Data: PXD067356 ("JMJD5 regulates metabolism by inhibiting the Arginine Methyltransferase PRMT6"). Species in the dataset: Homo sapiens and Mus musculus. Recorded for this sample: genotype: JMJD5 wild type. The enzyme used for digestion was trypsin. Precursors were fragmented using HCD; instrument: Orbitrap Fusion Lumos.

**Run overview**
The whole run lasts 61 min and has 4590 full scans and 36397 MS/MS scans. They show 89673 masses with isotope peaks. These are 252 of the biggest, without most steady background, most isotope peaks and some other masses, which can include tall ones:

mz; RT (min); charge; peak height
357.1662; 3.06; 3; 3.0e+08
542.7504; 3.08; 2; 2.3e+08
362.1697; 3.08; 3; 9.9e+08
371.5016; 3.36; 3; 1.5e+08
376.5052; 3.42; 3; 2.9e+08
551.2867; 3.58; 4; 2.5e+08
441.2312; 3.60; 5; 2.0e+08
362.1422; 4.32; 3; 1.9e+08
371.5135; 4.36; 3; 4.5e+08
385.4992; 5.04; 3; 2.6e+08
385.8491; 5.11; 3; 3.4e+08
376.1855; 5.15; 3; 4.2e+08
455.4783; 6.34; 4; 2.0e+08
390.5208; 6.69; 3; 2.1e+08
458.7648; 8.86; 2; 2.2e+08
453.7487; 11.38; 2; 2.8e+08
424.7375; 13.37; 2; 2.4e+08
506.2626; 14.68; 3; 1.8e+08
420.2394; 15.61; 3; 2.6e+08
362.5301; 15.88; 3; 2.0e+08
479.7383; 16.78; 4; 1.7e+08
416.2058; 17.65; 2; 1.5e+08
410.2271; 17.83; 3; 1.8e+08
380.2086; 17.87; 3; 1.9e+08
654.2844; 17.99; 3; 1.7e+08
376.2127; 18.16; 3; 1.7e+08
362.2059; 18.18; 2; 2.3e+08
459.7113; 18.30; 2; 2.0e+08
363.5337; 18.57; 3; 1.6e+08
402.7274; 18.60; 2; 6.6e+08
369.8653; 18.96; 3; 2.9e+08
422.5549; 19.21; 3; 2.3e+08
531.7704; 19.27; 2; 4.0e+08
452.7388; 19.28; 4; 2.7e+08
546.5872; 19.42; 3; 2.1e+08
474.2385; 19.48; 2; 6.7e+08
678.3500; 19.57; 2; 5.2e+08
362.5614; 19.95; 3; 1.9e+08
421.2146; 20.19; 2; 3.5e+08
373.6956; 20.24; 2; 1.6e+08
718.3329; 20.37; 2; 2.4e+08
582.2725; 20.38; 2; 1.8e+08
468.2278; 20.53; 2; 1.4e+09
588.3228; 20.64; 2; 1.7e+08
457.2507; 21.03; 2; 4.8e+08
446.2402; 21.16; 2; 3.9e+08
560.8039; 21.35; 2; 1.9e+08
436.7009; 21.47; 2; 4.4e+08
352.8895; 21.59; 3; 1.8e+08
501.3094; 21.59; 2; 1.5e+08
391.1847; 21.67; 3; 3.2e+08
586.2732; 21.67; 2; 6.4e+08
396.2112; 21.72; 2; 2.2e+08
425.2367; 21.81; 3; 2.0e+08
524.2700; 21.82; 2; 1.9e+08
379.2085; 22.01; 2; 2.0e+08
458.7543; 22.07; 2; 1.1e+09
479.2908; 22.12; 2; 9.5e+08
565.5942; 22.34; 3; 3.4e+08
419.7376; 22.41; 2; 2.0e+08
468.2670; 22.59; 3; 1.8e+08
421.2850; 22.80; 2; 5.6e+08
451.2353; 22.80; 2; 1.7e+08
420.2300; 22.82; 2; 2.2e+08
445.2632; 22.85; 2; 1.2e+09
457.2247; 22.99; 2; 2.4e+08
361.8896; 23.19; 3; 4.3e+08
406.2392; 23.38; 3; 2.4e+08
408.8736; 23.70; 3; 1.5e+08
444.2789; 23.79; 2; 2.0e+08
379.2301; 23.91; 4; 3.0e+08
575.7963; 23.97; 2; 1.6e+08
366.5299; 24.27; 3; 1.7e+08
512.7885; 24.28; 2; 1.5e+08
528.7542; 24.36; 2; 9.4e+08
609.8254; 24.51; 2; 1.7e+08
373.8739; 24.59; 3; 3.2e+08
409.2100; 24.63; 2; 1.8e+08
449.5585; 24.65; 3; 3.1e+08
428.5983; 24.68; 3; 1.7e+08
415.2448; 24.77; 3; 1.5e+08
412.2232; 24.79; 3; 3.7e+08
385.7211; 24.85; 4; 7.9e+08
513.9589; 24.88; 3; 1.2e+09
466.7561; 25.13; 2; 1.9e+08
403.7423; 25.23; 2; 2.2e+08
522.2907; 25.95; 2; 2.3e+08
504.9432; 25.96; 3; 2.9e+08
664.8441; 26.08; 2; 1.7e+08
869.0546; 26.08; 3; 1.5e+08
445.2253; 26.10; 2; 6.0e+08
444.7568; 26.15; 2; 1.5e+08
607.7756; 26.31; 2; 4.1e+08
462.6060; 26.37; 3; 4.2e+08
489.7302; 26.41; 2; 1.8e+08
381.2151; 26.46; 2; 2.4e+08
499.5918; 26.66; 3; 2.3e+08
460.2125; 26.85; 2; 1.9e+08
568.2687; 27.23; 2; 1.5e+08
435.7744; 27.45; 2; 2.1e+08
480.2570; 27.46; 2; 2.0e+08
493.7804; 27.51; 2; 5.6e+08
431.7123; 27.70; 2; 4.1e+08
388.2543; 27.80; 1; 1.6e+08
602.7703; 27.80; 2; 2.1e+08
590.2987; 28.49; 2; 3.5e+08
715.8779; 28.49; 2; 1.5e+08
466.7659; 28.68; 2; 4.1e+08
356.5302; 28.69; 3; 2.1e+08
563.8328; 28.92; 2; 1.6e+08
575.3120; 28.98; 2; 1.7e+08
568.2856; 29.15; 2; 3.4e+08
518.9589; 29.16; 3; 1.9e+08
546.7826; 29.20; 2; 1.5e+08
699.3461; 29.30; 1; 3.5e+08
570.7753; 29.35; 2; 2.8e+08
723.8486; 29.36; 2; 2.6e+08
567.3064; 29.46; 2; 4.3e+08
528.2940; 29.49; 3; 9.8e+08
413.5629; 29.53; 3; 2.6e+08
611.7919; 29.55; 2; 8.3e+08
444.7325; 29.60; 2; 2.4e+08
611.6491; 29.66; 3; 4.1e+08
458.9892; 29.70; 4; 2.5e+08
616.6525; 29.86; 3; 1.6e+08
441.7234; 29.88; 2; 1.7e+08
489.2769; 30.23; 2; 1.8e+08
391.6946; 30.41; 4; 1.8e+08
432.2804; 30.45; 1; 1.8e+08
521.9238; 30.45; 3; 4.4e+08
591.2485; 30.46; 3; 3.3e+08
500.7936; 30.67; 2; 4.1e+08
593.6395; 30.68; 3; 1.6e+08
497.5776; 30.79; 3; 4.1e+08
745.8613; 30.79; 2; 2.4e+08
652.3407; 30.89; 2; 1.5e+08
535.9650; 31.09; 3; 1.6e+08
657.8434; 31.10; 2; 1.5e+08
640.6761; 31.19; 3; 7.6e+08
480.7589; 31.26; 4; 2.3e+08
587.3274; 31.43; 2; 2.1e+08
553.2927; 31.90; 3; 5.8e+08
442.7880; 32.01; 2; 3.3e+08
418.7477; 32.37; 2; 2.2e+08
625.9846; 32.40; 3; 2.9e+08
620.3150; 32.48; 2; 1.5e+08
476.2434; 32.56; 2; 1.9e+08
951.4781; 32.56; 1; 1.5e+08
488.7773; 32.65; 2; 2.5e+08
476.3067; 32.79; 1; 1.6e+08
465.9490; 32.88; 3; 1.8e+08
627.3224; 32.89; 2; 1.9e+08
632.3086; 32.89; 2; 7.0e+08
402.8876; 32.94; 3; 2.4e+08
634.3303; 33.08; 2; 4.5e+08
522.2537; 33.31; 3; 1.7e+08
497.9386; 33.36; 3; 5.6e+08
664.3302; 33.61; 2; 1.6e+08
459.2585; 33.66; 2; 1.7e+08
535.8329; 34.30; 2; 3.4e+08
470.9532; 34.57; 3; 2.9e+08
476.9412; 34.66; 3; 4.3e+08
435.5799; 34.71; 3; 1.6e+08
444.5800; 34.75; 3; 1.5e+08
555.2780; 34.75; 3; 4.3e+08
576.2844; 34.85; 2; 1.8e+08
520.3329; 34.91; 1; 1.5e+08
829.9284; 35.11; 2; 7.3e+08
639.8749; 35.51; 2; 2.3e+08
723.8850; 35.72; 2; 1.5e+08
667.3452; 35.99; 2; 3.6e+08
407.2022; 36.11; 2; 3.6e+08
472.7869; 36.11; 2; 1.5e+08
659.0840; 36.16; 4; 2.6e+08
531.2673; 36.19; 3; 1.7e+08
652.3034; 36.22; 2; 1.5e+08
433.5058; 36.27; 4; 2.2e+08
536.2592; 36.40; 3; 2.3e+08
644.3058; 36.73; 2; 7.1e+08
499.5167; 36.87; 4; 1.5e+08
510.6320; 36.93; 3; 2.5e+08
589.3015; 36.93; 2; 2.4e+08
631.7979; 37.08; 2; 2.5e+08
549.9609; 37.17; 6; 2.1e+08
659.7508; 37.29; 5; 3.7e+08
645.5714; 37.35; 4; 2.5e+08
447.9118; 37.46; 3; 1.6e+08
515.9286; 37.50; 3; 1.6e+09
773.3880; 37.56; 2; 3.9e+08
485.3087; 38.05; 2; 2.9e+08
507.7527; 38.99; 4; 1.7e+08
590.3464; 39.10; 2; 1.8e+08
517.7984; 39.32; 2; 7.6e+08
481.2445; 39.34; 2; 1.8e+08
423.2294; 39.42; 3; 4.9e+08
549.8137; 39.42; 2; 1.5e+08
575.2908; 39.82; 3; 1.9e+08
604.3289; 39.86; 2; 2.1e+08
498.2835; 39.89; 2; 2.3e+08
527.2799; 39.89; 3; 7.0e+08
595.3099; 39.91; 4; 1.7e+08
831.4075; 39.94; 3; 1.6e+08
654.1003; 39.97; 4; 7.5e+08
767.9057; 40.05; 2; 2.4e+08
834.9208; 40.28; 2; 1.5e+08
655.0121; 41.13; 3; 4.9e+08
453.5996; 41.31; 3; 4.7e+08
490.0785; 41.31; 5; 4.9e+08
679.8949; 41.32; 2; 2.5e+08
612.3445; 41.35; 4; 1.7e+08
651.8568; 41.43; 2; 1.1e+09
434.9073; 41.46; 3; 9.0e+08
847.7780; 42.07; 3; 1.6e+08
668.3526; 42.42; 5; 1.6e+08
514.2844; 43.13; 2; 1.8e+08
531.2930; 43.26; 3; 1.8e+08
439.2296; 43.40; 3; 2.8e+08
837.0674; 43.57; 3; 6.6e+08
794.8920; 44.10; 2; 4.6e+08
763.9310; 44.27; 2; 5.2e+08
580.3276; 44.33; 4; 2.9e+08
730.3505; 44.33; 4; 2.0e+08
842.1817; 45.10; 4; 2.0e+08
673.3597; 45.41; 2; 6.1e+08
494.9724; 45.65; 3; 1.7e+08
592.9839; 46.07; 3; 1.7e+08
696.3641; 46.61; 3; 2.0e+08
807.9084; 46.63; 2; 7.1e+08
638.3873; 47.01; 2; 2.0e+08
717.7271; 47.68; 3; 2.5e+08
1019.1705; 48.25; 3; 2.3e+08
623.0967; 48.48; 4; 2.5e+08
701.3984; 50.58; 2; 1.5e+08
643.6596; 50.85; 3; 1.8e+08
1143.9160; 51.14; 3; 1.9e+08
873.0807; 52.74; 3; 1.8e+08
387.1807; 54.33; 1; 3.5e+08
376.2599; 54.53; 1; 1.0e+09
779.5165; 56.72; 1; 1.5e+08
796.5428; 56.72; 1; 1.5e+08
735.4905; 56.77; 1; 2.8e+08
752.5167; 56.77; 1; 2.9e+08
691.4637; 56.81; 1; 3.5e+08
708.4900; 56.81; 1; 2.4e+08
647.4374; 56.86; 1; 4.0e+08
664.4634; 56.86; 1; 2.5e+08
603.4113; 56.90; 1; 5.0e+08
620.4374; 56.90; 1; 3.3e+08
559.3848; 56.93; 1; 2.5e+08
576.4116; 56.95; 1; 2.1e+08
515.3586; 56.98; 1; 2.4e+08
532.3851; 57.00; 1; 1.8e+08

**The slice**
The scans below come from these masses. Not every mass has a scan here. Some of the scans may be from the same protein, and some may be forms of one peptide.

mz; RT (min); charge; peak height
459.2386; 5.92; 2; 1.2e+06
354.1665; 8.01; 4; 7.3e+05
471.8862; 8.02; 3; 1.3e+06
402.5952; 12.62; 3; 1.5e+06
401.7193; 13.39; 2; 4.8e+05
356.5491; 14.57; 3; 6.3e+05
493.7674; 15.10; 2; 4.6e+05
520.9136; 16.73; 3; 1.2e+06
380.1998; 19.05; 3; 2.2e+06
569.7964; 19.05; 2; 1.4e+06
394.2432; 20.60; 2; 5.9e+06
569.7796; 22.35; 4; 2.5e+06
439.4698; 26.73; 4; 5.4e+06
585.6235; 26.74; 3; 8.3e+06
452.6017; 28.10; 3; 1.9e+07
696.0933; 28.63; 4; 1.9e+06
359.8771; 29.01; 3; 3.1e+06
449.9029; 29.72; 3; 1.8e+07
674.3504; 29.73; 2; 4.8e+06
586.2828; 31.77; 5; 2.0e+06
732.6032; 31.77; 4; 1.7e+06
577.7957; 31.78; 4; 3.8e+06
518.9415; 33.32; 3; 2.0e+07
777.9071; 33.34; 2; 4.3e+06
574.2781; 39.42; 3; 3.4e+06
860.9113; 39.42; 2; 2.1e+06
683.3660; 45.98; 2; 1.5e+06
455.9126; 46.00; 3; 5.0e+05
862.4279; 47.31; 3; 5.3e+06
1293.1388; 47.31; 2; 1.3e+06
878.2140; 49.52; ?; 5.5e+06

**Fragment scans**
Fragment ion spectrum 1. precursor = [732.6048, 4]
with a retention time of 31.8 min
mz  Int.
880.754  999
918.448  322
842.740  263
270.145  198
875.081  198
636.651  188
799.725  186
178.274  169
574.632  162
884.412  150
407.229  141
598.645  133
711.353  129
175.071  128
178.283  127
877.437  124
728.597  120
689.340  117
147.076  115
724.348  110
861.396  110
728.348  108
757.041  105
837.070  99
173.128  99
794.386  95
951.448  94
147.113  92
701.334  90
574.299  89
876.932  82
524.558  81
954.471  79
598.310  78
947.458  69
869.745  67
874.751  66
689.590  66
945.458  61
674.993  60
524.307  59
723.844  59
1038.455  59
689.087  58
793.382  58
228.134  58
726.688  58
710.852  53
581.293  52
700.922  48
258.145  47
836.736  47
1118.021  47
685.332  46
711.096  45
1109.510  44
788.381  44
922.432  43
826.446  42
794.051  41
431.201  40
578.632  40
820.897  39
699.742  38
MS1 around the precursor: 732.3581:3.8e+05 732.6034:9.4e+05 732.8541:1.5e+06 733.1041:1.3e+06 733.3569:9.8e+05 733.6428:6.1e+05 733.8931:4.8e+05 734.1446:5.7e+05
What each peak is: y22^3 880.754, y23^3 918.448, y21^3 842.740, b3-H2O 270.145, y16^3 636.651, y20^3 799.725, y3 407.229, b2 175.071, prec-NH3^4 13C 728.597, y23^4 13C 689.340, a2 147.076, prec-NH3^4 728.348, y19^3 757.041, y1 147.113, y16^2 954.471, y24^3 947.458, y23^4 13C2 689.590, y17^3 674.993, y23^4 689.087, internal IN 228.134, y5 581.293
Call: SSINEQFVDTRQSREMLSTHSSPYK (confidence 0.90)
Protein: FERM domain-containing protein 4B (FRMD4B, Q9Y2L6)

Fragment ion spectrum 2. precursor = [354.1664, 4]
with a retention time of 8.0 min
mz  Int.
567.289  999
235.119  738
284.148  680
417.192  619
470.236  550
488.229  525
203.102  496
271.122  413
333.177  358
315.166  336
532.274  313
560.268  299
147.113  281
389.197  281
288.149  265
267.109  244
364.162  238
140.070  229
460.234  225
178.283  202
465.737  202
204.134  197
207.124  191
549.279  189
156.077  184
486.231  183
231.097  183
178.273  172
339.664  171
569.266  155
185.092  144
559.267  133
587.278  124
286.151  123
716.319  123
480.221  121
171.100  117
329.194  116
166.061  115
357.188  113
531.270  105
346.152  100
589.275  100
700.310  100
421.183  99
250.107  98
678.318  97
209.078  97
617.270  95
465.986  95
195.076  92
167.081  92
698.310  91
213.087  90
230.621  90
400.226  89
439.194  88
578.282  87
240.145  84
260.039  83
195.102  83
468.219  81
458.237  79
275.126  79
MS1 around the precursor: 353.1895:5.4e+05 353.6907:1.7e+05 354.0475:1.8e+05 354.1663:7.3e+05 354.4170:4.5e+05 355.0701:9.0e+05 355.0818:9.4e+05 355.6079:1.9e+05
What each peak is: y5 567.289, internal PH 235.119, y5^2 284.148, b3 417.192, y4 470.236, b4 488.229, internal ET-CO 203.102, b2-NH3 271.122, y3 333.177, y3-H2O 315.166, y1 147.113, a3 389.197, b2 288.149, internal HE 267.109, internal EPH 364.162, a4 460.234, y2 204.134, internal PH-CO 207.124, y5-H2O 549.279, internal REAE 486.231, internal ET 231.097, y6-H2O^2 339.664, internal RE 286.151, internal REA 357.188, internal EPH-H2O 346.152, a5 589.275, b6-H2O 700.310, internal PHEG 421.183, y6-H2O 678.318, b5 617.270, internal ET-H2O 213.087
Call: MREAETEPHEGK (confidence 0.99)
Protein: Protein BUD31 homolog (BUD31, P41223)

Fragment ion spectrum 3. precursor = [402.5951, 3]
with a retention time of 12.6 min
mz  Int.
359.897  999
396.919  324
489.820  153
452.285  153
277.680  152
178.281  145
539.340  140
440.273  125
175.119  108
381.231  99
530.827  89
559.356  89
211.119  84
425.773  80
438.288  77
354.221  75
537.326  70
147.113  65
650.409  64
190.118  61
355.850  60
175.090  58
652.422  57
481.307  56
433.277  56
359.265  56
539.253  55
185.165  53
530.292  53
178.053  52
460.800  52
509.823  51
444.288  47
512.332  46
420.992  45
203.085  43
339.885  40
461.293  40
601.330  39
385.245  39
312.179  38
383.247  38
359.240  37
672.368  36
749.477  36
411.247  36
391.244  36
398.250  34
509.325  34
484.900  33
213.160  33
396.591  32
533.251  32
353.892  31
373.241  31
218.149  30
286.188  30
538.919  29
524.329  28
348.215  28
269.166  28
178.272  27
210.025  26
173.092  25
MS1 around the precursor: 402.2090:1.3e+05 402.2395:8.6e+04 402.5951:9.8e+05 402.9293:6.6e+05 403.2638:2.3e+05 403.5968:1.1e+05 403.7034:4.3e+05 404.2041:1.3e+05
What each peak is: prec-NH3^3 396.919, y8^2 489.820, b8^2 452.285, b5^2 277.680, y4 539.340, y3 440.273, y9-NH3^2 559.356, b2-NH3 211.119, b5-NH3 537.326, y1 147.113, b6-NH3 650.409, y5 652.422, y8-NH3^2 481.307, y7^2 433.277, b7-NH3 749.477, b4 398.250, prec-H2O^3 396.591, y2-NH3 286.188, b5-NH3^2 269.166
Call: ARLGRLVHRK (confidence 0.99)
Protein: Large ribosomal subunit protein eL8 (RPL7A, P62424)

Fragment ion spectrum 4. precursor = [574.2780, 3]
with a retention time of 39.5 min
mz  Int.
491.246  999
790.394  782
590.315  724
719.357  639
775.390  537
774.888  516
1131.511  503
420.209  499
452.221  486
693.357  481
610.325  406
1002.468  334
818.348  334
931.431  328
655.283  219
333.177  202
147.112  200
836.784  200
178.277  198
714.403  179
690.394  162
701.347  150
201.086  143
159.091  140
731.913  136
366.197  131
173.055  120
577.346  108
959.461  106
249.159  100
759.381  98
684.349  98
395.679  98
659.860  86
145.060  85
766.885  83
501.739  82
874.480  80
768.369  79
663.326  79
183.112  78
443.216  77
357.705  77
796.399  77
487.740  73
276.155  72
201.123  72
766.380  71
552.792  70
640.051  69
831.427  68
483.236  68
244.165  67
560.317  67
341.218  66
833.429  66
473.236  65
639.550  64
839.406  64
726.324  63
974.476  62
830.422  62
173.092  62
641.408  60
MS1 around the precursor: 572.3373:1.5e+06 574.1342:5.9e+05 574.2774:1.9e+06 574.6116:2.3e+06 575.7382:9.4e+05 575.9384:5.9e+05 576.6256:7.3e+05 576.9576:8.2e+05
What each peak is: y5 491.246, y8 790.394, y6 590.315, y7 719.357, y13^2 13C 775.390, y13^2 774.888, b9 1131.511, y4 420.209, y12^2 693.357, b8 1002.468, b6 818.348, b7 931.431, b5 655.283, y3 333.177, y1 147.112, y7-H2O 701.347, internal AE 201.086, b2 173.055, y12-H2O^2 684.349, a2 145.060, y13-NH3^2 13C 766.885, b8^2 501.739, y2 276.155, y13-NH3^2 766.380, internal YYR 483.236, y5-H2O 473.236, a8 974.476, internal AE-CO 173.092
Call: GDYYRYLAEVASGEK (confidence 0.99)
Protein: 14-3-3 protein eta (YWHAH, Q04917)

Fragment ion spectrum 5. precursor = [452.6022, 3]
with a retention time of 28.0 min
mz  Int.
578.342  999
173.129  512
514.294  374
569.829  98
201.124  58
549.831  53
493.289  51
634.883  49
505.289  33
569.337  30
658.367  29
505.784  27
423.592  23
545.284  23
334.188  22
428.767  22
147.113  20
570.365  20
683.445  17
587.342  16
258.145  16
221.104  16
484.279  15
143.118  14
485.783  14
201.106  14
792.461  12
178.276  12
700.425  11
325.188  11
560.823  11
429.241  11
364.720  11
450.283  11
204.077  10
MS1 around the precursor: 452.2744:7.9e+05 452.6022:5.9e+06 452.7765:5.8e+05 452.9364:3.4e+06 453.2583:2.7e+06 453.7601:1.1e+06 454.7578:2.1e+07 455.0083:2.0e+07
What each peak is: y9^2 578.342, a2 173.129, y9-NH3^2 569.829, b2 201.124, y8^2 549.831, y7^2 493.289, y10^2 634.883, y9-H2O^2 569.337, y10^3 423.592, y6^2 428.767, y1 147.113, y4 587.342, b3 258.145, y7-H2O^2 484.279, y5 700.425, y3 450.283
Call: SLGIERIHFRK (confidence 0.99)
Protein: FERM domain-containing protein 4B (FRMD4B, Q9Y2L6)

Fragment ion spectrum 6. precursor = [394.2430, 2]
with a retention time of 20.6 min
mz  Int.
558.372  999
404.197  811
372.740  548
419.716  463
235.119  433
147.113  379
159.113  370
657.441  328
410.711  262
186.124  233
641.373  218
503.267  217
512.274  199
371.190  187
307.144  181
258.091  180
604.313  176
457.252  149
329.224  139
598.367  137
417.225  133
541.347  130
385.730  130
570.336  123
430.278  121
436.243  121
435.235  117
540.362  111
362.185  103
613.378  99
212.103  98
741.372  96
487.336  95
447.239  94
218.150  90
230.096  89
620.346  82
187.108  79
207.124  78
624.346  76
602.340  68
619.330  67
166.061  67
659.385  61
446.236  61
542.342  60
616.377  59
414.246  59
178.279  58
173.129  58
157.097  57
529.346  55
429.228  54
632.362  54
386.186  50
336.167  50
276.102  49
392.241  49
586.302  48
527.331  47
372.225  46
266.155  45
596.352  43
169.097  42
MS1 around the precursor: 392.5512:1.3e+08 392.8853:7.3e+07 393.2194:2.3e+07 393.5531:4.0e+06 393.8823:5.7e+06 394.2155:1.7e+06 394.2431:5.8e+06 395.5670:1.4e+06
What each peak is: y5 558.372, y1 147.113, y6 657.441, b6 641.373, b4 457.252, y6^2 329.224, y5-NH3 541.347, prec-NH3^2 385.730, b5 570.336, a6 613.378, b2-H2O 212.103, y4 487.336, y2 218.150, b6-NH3 624.346, a5 542.342
Call: (+43.01)-SVARIAK (confidence 0.85)
Protein: Large ribosomal subunit protein eL8 (RPL7A, P62424)

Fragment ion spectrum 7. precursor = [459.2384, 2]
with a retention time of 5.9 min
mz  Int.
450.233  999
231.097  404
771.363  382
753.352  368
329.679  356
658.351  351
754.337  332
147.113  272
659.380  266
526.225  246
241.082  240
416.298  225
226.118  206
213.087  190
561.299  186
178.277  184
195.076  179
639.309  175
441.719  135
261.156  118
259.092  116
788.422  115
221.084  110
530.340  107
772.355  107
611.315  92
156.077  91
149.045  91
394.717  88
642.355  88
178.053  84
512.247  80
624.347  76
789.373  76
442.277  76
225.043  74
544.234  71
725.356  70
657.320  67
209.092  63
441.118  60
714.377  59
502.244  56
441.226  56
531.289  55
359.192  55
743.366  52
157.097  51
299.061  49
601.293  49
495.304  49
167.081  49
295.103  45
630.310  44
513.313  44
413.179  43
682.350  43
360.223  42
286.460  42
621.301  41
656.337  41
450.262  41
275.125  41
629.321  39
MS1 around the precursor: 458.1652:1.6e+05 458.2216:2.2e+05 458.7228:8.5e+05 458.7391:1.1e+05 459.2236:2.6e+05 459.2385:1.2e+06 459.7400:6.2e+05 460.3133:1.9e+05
What each peak is: prec-H2O^2 450.233, a2 231.097, b6 771.363, b6-H2O 753.352, b6-NH3 754.337, y1 147.113, y5 659.380, b4-H2O 526.225, b2-H2O 241.082, b5-H2O 639.309, y2 261.156, b2 259.092, y6 788.422, y4 530.340, y6^2 394.717, y5-NH3 642.355, b4 544.234, b5 657.320, a6 743.366, y4-NH3 513.313, a5 629.321
Call: EEERLNK (confidence 0.99)
Protein: Very-long-chain (3R)-3-hydroxyacyl-CoA dehydratase 3 (HACD3, Q9P035)

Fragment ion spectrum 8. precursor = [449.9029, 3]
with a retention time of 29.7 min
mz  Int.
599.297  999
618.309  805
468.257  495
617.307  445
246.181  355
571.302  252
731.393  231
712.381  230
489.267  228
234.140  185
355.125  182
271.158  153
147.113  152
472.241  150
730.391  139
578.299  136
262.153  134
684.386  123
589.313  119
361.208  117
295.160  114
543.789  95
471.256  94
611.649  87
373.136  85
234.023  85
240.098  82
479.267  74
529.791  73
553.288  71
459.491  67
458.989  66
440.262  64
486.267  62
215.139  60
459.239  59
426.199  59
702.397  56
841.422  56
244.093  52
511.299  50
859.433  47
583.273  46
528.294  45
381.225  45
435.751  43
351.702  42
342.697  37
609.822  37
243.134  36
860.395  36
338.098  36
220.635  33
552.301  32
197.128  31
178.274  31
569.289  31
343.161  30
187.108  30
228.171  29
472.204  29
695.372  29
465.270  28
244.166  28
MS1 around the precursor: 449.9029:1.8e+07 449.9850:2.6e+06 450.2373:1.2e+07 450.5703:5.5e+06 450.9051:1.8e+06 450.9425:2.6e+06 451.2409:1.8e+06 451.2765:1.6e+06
What each peak is: b5-H2O 599.297, y5 618.309, b4-H2O 468.257, b5 617.307, y2 246.181, y6 731.393, b6-H2O 712.381, y4 489.267, internal EQD-H2O 355.125, y1 147.113, y4-NH3 472.241, b6 730.391, a5 589.313, y3 361.208, y4-H2O 471.256, internal EQD 373.136, y9^2 553.288, b4 486.267, a2 215.139, a6 702.397, b7-H2O 841.422, internal QD 244.093, b7 859.433, b3-H2O 381.225, b2 243.134, internal QDV 343.161, y2-H2O 228.171, internal EQDV 472.204
Call: ELRSMIEQDVK (confidence 0.99)
Protein: TBC1 domain family member 5 (TBC1D5, Q92609)

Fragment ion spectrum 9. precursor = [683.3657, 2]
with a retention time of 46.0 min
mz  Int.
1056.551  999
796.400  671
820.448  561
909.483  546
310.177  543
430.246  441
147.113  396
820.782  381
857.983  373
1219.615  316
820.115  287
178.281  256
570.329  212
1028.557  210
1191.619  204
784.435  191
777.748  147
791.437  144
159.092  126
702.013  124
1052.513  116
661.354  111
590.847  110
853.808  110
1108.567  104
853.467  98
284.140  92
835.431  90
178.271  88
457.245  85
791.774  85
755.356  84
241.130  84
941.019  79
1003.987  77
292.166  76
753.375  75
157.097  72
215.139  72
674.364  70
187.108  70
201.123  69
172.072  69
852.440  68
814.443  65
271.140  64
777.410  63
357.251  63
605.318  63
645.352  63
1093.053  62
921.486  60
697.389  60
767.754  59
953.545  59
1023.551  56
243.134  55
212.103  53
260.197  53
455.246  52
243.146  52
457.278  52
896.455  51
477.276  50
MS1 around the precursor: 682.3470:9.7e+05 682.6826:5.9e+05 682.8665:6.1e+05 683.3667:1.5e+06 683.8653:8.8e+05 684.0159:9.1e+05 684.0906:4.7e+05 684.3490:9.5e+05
What each peak is: b8 1056.551, b6 796.400, b7 909.483, y2 310.177, y1 147.113, b9 1219.615, y4 570.329, a8 1028.557, a9 1191.619, y8 1108.567, y3 457.245, b2-NH3 241.130, y2-H2O 292.166, prec-H2O^2 674.364, b7^2 455.246
Call: TRYIFDLFYK (confidence 0.99)
Protein: Protein BUD31 homolog (BUD31, P41223)

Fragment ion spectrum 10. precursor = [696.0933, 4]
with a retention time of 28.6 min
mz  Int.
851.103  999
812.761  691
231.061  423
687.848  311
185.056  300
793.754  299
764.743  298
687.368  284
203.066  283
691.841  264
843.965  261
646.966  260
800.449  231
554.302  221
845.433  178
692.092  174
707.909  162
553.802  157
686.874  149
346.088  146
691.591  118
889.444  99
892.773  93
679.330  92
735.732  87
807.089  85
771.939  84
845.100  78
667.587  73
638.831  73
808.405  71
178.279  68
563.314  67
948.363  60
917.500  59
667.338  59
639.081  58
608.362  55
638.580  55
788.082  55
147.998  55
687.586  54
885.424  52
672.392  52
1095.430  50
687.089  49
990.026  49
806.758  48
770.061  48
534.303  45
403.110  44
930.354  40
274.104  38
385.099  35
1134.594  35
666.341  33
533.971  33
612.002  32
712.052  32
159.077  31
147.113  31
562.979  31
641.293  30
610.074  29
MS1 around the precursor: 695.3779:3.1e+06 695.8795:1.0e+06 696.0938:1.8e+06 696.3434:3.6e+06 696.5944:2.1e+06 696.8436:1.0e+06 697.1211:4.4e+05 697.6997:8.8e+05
What each peak is: y25^3 851.103, y24^3 812.761, b2 231.061, y23^3 793.754, y22^3 764.743, a2 203.066, prec-NH3^4 691.841, y16^2 843.965, y15^2 800.449, prec-NH3^4 13C 692.092, y13^2 707.909, b3 346.088, prec-H2O^4 691.591, y26^3 889.444, y21^3 735.732, y14^2 771.939, y26^4 13C 667.587, y25^4 13C 638.831, b10 948.363, y17^2 917.500, y26^4 667.338, y25^4 13C2 639.081, y11^2 608.362, y25^4 638.580, y12^2 672.392, b11 1095.430, y15^3 13C 534.303, b4 403.110, b10-H2O 930.354, b4-H2O 385.099, y15^3 533.971, y17^3 612.002, y20^3 712.052, internal SA 159.077, y1 147.113, y16^3 562.979
Call: DDDGSSARGSFSGQAQPLRTLRSTSGK (confidence 0.99)
Protein: TBC1 domain family member 5 (TBC1D5, Q92609)

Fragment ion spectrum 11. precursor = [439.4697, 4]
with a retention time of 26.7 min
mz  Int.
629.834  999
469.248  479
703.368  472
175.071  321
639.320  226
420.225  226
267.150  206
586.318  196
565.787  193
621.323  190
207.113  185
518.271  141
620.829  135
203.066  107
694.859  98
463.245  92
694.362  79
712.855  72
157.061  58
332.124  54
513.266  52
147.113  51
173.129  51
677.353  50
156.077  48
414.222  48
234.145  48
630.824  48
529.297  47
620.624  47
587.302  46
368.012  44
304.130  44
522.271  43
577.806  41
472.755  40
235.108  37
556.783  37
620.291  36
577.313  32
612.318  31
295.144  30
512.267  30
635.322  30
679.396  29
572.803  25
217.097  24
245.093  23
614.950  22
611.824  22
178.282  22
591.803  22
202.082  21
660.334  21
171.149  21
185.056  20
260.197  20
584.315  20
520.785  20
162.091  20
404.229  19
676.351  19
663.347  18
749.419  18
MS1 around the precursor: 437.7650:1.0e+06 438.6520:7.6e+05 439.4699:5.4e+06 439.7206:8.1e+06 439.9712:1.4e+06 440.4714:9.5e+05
What each peak is: y11^2 629.834, y12^3 469.248, y12^2 703.368, a2 175.071, y11^3 420.225, internal FF-CO 267.150, y10^2 586.318, y11-NH3^2 621.323, internal SF-CO 207.113, y13^3 518.271, y11-H2O^2 620.829, b2 203.066, y12-NH3^2 694.859, y12-H2O^2 694.362, b3-H2O 332.124, y1 147.113, y2 234.145, y9^2 529.297, y10-NH3^2 577.806, y8^2 472.755, internal SF 235.108, y10-H2O^2 577.313, internal FF 295.144, internal SF-H2O 217.097, internal SN 202.082, b2-H2O 185.056, y9-NH3^2 520.785
Call: DSFFSNISRSRSHSK (confidence 0.99)
Protein: TBC1 domain family member 5 (TBC1D5, Q92609)

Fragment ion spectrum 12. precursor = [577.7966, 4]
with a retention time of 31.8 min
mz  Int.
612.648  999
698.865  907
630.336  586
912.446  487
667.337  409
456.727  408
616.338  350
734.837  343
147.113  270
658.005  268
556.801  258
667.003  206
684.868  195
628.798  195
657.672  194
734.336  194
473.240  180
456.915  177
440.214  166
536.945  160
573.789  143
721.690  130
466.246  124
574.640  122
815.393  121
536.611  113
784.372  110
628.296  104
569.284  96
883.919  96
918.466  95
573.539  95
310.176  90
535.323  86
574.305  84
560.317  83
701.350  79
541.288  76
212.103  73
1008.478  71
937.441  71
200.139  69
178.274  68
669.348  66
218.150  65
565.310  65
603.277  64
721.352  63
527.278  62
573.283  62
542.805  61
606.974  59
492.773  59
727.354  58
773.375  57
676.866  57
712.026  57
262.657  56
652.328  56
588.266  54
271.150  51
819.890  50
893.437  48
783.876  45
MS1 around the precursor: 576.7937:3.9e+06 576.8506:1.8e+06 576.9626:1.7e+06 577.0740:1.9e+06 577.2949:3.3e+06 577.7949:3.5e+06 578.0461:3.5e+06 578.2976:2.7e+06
What each peak is: b15^3 612.648, b11^2 698.865, b10^2 630.336, y7 912.446, b16^3 13C 667.337, y7^2 456.727, y1 147.113, b9^2 556.801, b16^3 667.003, y3 473.240, internal PNLD 440.214, b13^3 13C 536.945, prec-NH3^4 13C 573.789, b17^3 13C 721.690, b11^3 466.246, b14^3 13C 574.640, y6 815.393, b13^3 536.611, b15^2 918.466, prec-NH3^4 573.539, y2 310.176, b14^3 574.305, y5 701.350, internal NP 212.103, internal PNLDY 603.277, b17^3 721.352, b8^2 492.773, b4^2 262.657, y4 588.266, b2 271.150
Call: RNPRPVTYQFHPNLDYYK (confidence 0.99)
Protein: TBC1 domain family member 5 (TBC1D5, Q92609)

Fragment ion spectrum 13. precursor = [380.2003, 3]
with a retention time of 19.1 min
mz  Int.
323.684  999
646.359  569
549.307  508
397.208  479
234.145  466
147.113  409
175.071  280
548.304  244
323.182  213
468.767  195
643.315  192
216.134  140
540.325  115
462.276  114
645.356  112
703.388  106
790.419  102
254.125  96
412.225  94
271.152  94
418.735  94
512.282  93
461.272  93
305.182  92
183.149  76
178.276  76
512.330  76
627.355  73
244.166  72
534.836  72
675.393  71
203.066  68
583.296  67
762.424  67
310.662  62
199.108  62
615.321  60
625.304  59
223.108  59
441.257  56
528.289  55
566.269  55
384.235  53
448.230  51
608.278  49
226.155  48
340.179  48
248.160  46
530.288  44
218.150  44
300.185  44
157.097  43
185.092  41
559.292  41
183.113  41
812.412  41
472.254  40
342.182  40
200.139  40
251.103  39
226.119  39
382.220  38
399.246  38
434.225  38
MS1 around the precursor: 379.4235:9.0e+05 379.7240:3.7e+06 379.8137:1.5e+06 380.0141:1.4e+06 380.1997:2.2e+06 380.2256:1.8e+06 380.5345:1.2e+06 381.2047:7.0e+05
What each peak is: y3 397.208, y2 234.145, y1 147.113, a2 175.071, y8^2 468.767, b6 643.315, y2-H2O 216.134, y7^2 412.225, y9^2 512.282, b2 203.066, y3^2 199.108, a6 615.321, b6-H2O 625.304, internal LRNG 441.257, internal LRN 384.235, b4 472.254
Call: DSLRNGVYSK (confidence 0.99)
Protein: FERM domain-containing protein 4B (FRMD4B, Q9Y2L6)

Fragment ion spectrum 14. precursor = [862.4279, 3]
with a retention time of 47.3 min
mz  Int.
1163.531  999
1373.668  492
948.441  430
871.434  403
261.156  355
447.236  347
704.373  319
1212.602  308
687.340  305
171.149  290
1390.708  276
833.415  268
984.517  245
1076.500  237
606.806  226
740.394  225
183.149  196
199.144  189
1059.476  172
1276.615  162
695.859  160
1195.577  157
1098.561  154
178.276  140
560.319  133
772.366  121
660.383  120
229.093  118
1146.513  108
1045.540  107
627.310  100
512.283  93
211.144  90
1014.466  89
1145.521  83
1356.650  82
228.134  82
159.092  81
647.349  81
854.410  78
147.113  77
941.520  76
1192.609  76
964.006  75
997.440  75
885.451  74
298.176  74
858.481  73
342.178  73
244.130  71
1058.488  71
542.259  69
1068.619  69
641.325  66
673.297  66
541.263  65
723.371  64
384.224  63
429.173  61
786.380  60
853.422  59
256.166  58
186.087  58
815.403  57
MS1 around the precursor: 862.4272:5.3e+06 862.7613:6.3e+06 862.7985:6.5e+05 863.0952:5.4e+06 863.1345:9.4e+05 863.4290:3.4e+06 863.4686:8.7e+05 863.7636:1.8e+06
What each peak is: y10 1163.531, y12 1373.668, y8 948.441, b8 871.434, y2 261.156, y3 447.236, y6 704.373, b11 1212.602, y12^2 687.340, a2 171.149, y7 833.415, b9 984.517, y9 1076.500, b7 740.394, internal PL-CO 183.149, b2 199.144, y9-NH3 1059.476, y11 1276.615, b11-NH3 1195.577, b10 1098.561, y4 560.319, internal NN 229.093, y10-NH3 1146.513, b6 627.310, b5 512.283, internal PL 211.144, y10-H2O 1145.521, y12-NH3 1356.650, internal IN 228.134, W immonium 159.092, y5 647.349, b8-NH3 854.410, y1 147.113, internal PLS 298.176, internal INN 342.178, y2-NH3 244.130, y9-H2O 1058.488, internal PLSQD 541.263, b7-NH3 723.371, b4 384.224, internal GQQD 429.173, b8-H2O 853.422, b3 256.166, internal GQ 186.087, y7-H2O 815.403
Call: VVGQQDLMINNPLSQDEGSLWNK (confidence 0.99)
Protein: TBC1 domain family member 5 (TBC1D5, Q92609)

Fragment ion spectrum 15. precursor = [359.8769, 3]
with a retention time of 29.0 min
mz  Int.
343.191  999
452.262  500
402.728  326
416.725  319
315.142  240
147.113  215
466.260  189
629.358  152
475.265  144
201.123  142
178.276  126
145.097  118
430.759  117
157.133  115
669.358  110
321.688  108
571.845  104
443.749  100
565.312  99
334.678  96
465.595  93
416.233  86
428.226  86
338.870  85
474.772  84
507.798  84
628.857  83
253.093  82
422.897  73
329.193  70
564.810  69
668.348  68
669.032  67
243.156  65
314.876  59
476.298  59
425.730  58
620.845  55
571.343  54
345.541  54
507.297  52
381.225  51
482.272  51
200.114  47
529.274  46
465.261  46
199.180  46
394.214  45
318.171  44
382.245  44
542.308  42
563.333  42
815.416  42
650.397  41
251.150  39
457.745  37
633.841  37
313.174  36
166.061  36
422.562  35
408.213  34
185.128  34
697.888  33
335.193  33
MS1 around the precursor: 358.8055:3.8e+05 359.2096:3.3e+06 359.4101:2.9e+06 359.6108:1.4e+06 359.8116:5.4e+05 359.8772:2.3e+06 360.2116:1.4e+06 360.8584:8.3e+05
What each peak is: b5^2 343.191, b6^2 416.725, b2 315.142, y1 147.113, b7^2 466.260, b5-NH3^2 334.678, b3 428.226, b5-NH3 668.348, b1 200.114, b4 529.274, y6^2 382.245, b6-NH3 815.416, y5 650.397, b7-NH3^2 457.745, b6-NH3^2 408.213
Call: (+43.01)-RDLTRFVK (confidence 0.85)
Protein: Large ribosomal subunit protein eL8 (RPL7A, P62424)

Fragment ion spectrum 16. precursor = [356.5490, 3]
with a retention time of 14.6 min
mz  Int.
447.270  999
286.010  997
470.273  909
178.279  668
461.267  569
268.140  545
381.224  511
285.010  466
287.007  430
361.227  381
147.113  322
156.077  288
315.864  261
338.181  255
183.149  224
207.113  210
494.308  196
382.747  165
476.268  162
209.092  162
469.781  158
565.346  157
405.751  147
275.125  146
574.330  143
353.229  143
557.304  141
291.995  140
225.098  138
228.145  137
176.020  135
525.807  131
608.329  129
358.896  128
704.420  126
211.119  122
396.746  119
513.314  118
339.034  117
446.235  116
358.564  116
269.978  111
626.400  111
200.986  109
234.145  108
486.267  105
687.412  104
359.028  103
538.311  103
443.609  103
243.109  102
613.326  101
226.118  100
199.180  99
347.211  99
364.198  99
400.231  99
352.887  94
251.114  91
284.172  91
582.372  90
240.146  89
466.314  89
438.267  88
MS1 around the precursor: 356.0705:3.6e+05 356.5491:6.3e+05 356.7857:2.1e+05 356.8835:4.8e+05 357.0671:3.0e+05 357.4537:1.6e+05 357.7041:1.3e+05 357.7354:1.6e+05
What each peak is: b8^2 461.267, b2 268.140, b3 381.224, b6^2 361.227, y1 147.113, b4 494.308, b5 565.346, y5 574.330, a3 353.229, y5-NH3 557.304, b6-NH3 704.420, b7^2 396.746, y4-NH3 486.267, y6 687.412, b3-NH3 364.198, b2-NH3 251.114, a2 240.146, a4 466.314
Call: (-17.03)-QRLLARAEK (confidence 0.99)
Protein: Large ribosomal subunit protein eL8 (RPL7A, P62424)

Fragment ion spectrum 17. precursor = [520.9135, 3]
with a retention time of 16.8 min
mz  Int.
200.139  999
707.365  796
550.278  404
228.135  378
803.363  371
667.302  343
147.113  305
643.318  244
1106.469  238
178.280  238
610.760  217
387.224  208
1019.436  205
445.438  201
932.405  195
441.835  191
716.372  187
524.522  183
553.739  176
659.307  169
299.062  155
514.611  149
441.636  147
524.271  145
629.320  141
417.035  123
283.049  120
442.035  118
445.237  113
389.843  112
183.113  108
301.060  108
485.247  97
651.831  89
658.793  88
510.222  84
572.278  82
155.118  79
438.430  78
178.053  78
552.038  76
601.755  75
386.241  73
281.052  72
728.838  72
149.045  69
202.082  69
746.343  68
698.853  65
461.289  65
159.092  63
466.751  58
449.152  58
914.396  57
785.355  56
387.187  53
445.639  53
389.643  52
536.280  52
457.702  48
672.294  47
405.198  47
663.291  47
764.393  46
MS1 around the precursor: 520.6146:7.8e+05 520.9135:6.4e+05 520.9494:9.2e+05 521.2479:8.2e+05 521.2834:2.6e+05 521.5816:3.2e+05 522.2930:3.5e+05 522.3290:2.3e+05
What each peak is: a2 200.139, b2 228.135, y9 803.363, y14^2 667.302, y1 147.113, y12 1106.469, y13^2 610.760, y11 1019.436, y10 932.405, y12^2 553.739, y7 659.307, b6 629.320, y5 485.247, y14-NH3^2 658.793, y11^2 510.222, y6 572.278, y13-H2O^2 601.755, internal NS 202.082, y8 746.343, y10-H2O 914.396, y9-H2O 785.355, y10-H2O^2 457.702
Call: NIINSSEGSSSGSGHK (confidence 0.99)
Protein: Protein FAM110B (FAM110B, Q8TC76)

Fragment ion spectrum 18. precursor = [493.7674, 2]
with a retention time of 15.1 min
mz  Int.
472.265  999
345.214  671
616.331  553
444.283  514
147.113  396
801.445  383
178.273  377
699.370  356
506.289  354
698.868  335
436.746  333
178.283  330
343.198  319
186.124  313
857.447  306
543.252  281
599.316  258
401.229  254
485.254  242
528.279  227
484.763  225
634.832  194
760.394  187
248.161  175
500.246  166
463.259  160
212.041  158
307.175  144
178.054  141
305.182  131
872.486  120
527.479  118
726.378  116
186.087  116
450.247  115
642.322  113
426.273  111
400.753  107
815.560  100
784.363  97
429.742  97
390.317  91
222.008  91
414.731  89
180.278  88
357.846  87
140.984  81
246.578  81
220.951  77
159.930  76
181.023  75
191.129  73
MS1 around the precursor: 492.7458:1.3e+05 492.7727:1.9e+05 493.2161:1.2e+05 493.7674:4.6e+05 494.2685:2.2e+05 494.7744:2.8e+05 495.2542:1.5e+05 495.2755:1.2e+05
What each peak is: y3 345.214, y6 616.331, y4 444.283, y1 147.113, y8 801.445, y9^2 436.746, b6 543.252, y8^2 401.229, prec-NH3^2 485.254, prec-H2O^2 484.763, y2 248.161, y9 872.486, b2 186.087, b7 642.322, y4-H2O 426.273
Call: (+43.01)-AAGKGDVPTK (confidence 0.90)
Protein: Large ribosomal subunit protein eL8 (RPL7A, P62424)

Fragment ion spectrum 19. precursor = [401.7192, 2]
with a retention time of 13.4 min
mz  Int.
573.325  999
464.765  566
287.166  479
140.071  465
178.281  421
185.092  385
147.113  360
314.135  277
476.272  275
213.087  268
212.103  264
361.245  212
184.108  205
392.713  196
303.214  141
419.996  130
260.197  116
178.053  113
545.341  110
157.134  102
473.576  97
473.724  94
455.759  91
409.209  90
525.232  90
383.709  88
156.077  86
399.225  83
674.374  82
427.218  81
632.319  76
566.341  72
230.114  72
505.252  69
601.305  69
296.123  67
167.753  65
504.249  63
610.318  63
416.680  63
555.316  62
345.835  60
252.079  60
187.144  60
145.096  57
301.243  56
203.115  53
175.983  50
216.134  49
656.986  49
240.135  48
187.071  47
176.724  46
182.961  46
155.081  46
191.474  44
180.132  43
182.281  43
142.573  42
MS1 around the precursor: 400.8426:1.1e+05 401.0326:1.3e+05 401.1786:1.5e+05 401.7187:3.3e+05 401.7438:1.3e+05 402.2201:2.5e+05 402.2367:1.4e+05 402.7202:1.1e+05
What each peak is: y5 573.325, y5^2 287.166, y1 147.113, internal TPD 314.135, y4 476.272, b2-NH3 213.087, b2-H2O 212.103, y3 361.245, prec-H2O^2 392.713, y2 260.197, b5-H2O 525.232, y6 674.374, internal PDTL 427.218, b2 230.114, internal TPD-H2O 296.123, y5-H2O 555.316
Call: QTPDTLK (confidence 0.99)
Protein: Isoform 2 of Protein TASOR (TASOR, Q9UK61-2) (or a close relative)

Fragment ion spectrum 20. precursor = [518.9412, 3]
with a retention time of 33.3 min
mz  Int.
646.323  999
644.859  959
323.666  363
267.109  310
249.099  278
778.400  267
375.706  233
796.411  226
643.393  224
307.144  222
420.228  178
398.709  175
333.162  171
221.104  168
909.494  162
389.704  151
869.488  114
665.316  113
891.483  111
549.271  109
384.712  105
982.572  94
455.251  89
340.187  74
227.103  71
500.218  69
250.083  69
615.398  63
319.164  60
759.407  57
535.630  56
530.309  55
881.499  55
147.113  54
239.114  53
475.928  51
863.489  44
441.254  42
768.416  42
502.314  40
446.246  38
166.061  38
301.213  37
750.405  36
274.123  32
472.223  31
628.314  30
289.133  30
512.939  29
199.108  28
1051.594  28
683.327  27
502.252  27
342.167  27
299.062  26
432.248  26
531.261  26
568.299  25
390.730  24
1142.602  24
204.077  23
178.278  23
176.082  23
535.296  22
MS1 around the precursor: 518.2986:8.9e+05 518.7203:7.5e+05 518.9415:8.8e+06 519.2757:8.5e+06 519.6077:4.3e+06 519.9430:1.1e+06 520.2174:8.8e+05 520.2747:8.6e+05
What each peak is: y5 646.323, y10^2 644.859, y5^2 323.666, b2 267.109, b2-H2O 249.099, b6-H2O 778.400, b6 796.411, internal PRYLI 643.393, y2 307.144, y3 420.228, b6^2 398.709, b5-H2O^2 333.162, b7 909.494, b6-H2O^2 389.704, b5-H2O 665.316, b7-H2O 891.483, y4 549.271, b7^2 455.251, internal IPE 340.187, internal PE 227.103, internal PELC(+57.02) 500.218, y6 759.407, internal PRYL 530.309, a7 881.499, y1 147.113, a2 239.114, y11^3 475.928, a6 768.416, b7-H2O^2 446.246, internal LC(+57.02) 274.123, y5-H2O 628.314, y2-H2O 289.133, prec-H2O^3 512.939, internal PE-CO 199.108, b5 683.327, b4-H2O 502.252, b5^2 342.167, y4-H2O 531.261, b9^2 568.299
Call: EHPRYLIPELC(+57.02)K (confidence 0.99)
Protein: Methylthioribulose-1-phosphate dehydratase (APIP, Q96GX9)

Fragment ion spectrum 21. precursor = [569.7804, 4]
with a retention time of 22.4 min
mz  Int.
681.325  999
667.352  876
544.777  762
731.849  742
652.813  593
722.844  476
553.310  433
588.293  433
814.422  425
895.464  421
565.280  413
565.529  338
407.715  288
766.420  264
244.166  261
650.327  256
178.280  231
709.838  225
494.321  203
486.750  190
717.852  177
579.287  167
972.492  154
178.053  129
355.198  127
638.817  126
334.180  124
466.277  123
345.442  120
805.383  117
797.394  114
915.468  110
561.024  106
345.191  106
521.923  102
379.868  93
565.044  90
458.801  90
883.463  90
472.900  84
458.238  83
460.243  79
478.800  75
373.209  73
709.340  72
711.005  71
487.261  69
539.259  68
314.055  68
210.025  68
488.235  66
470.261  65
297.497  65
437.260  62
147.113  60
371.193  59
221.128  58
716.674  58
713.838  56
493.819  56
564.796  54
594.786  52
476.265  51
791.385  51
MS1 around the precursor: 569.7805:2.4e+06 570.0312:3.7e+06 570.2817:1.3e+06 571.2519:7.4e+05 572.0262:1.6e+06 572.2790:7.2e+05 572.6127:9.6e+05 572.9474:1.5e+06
What each peak is: b13^2 681.325, y5 667.352, b10^2 544.777, b14^2 731.849, b12^2 652.813, b14-H2O^2 722.844, y4 553.310, b11^2 588.293, y6 814.422, prec-H2O^4 565.280, prec-NH3^4 565.529, y6^2 407.715, y8^2 486.750, b11-H2O^2 579.287, y8 972.492, y5^2 334.180, y3 466.277, b15^2 805.383, y6-NH3 797.394, y7 915.468, internal RTS 345.191, y12^3 472.900, y7^2 458.238, b9^2 487.261, b14^3 488.235, y1 147.113, b7-H2O^2 371.193, y10^2 594.786
Call: NGRRTSSTLDSEGTFNSYRK (confidence 0.99)
Protein: TBC1 domain family member 5 (TBC1D5, Q92609)

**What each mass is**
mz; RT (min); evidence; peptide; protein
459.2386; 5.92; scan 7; EEERLNK; HACD3
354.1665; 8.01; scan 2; MREAETEPHEGK; BUD31
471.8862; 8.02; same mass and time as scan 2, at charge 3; MREAETEPHEGK; BUD31
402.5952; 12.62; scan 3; ARLGRLVHRK; RPL7A
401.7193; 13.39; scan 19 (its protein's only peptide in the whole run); QTPDTLK; TASOR (or a close relative) (rests on one peptide)
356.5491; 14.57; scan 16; (-17.03)-QRLLARAEK; RPL7A
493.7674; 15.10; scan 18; (+43.01)-AAGKGDVPTK; RPL7A
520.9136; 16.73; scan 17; NIINSSEGSSSGSGHK; FAM110B
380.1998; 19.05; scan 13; DSLRNGVYSK; FRMD4B
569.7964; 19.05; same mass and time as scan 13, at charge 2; DSLRNGVYSK; FRMD4B
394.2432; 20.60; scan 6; (+43.01)-SVARIAK; RPL7A
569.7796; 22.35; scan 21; NGRRTSSTLDSEGTFNSYRK; TBC1D5
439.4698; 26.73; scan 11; DSFFSNISRSRSHSK; TBC1D5
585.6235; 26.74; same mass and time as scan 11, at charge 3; DSFFSNISRSRSHSK; TBC1D5
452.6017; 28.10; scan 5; SLGIERIHFRK; FRMD4B
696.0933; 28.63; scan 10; DDDGSSARGSFSGQAQPLRTLRSTSGK; TBC1D5
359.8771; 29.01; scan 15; (+43.01)-RDLTRFVK; RPL7A
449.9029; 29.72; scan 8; ELRSMIEQDVK; TBC1D5
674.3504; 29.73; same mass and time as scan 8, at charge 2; ELRSMIEQDVK; TBC1D5
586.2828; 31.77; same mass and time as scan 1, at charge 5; SSINEQFVDTRQSREMLSTHSSPYK; FRMD4B
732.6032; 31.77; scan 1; SSINEQFVDTRQSREMLSTHSSPYK; FRMD4B
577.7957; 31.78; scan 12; RNPRPVTYQFHPNLDYYK; TBC1D5
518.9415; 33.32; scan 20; EHPRYLIPELC(+57.02)K; APIP
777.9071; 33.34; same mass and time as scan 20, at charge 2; EHPRYLIPELC(+57.02)K; APIP
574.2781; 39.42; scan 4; GDYYRYLAEVASGEK; YWHAH
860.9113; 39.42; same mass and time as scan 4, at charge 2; GDYYRYLAEVASGEK; YWHAH
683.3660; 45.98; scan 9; TRYIFDLFYK; BUD31
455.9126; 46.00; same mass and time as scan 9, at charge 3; TRYIFDLFYK; BUD31
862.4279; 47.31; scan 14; VVGQQDLMINNPLSQDEGSLWNK; TBC1D5
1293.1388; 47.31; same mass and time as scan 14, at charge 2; VVGQQDLMINNPLSQDEGSLWNK; TBC1D5
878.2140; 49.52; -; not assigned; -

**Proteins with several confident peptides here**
- Scans 1, 5 and 13: 3 peptides of FERM domain-containing protein 4B (FRMD4B, Q9Y2L6). These scans cover residues 616-651 and 786-795 of its 1034 residues.
- Scans 2 and 9: 2 peptides of Protein BUD31 homolog (BUD31, P41223). These scans cover residues 29-40 and 57-66 of its 144 residues.
- Scans 3, 6, 15, 16 and 18: 5 peptides of Large ribosomal subunit protein eL8 (RPL7A, P62424). These scans cover residues 49-56, 112-120, 122-131, 188-197 and 246-252 of its 266 residues.
- Scans 8, 10, 11, 12, 14 and 21: 6 peptides of TBC1 domain family member 5 (TBC1D5, Q92609). These scans cover residues 38-57, 130-152, 158-168, 416-433, 563-577 and 721-747 of its 795 residues.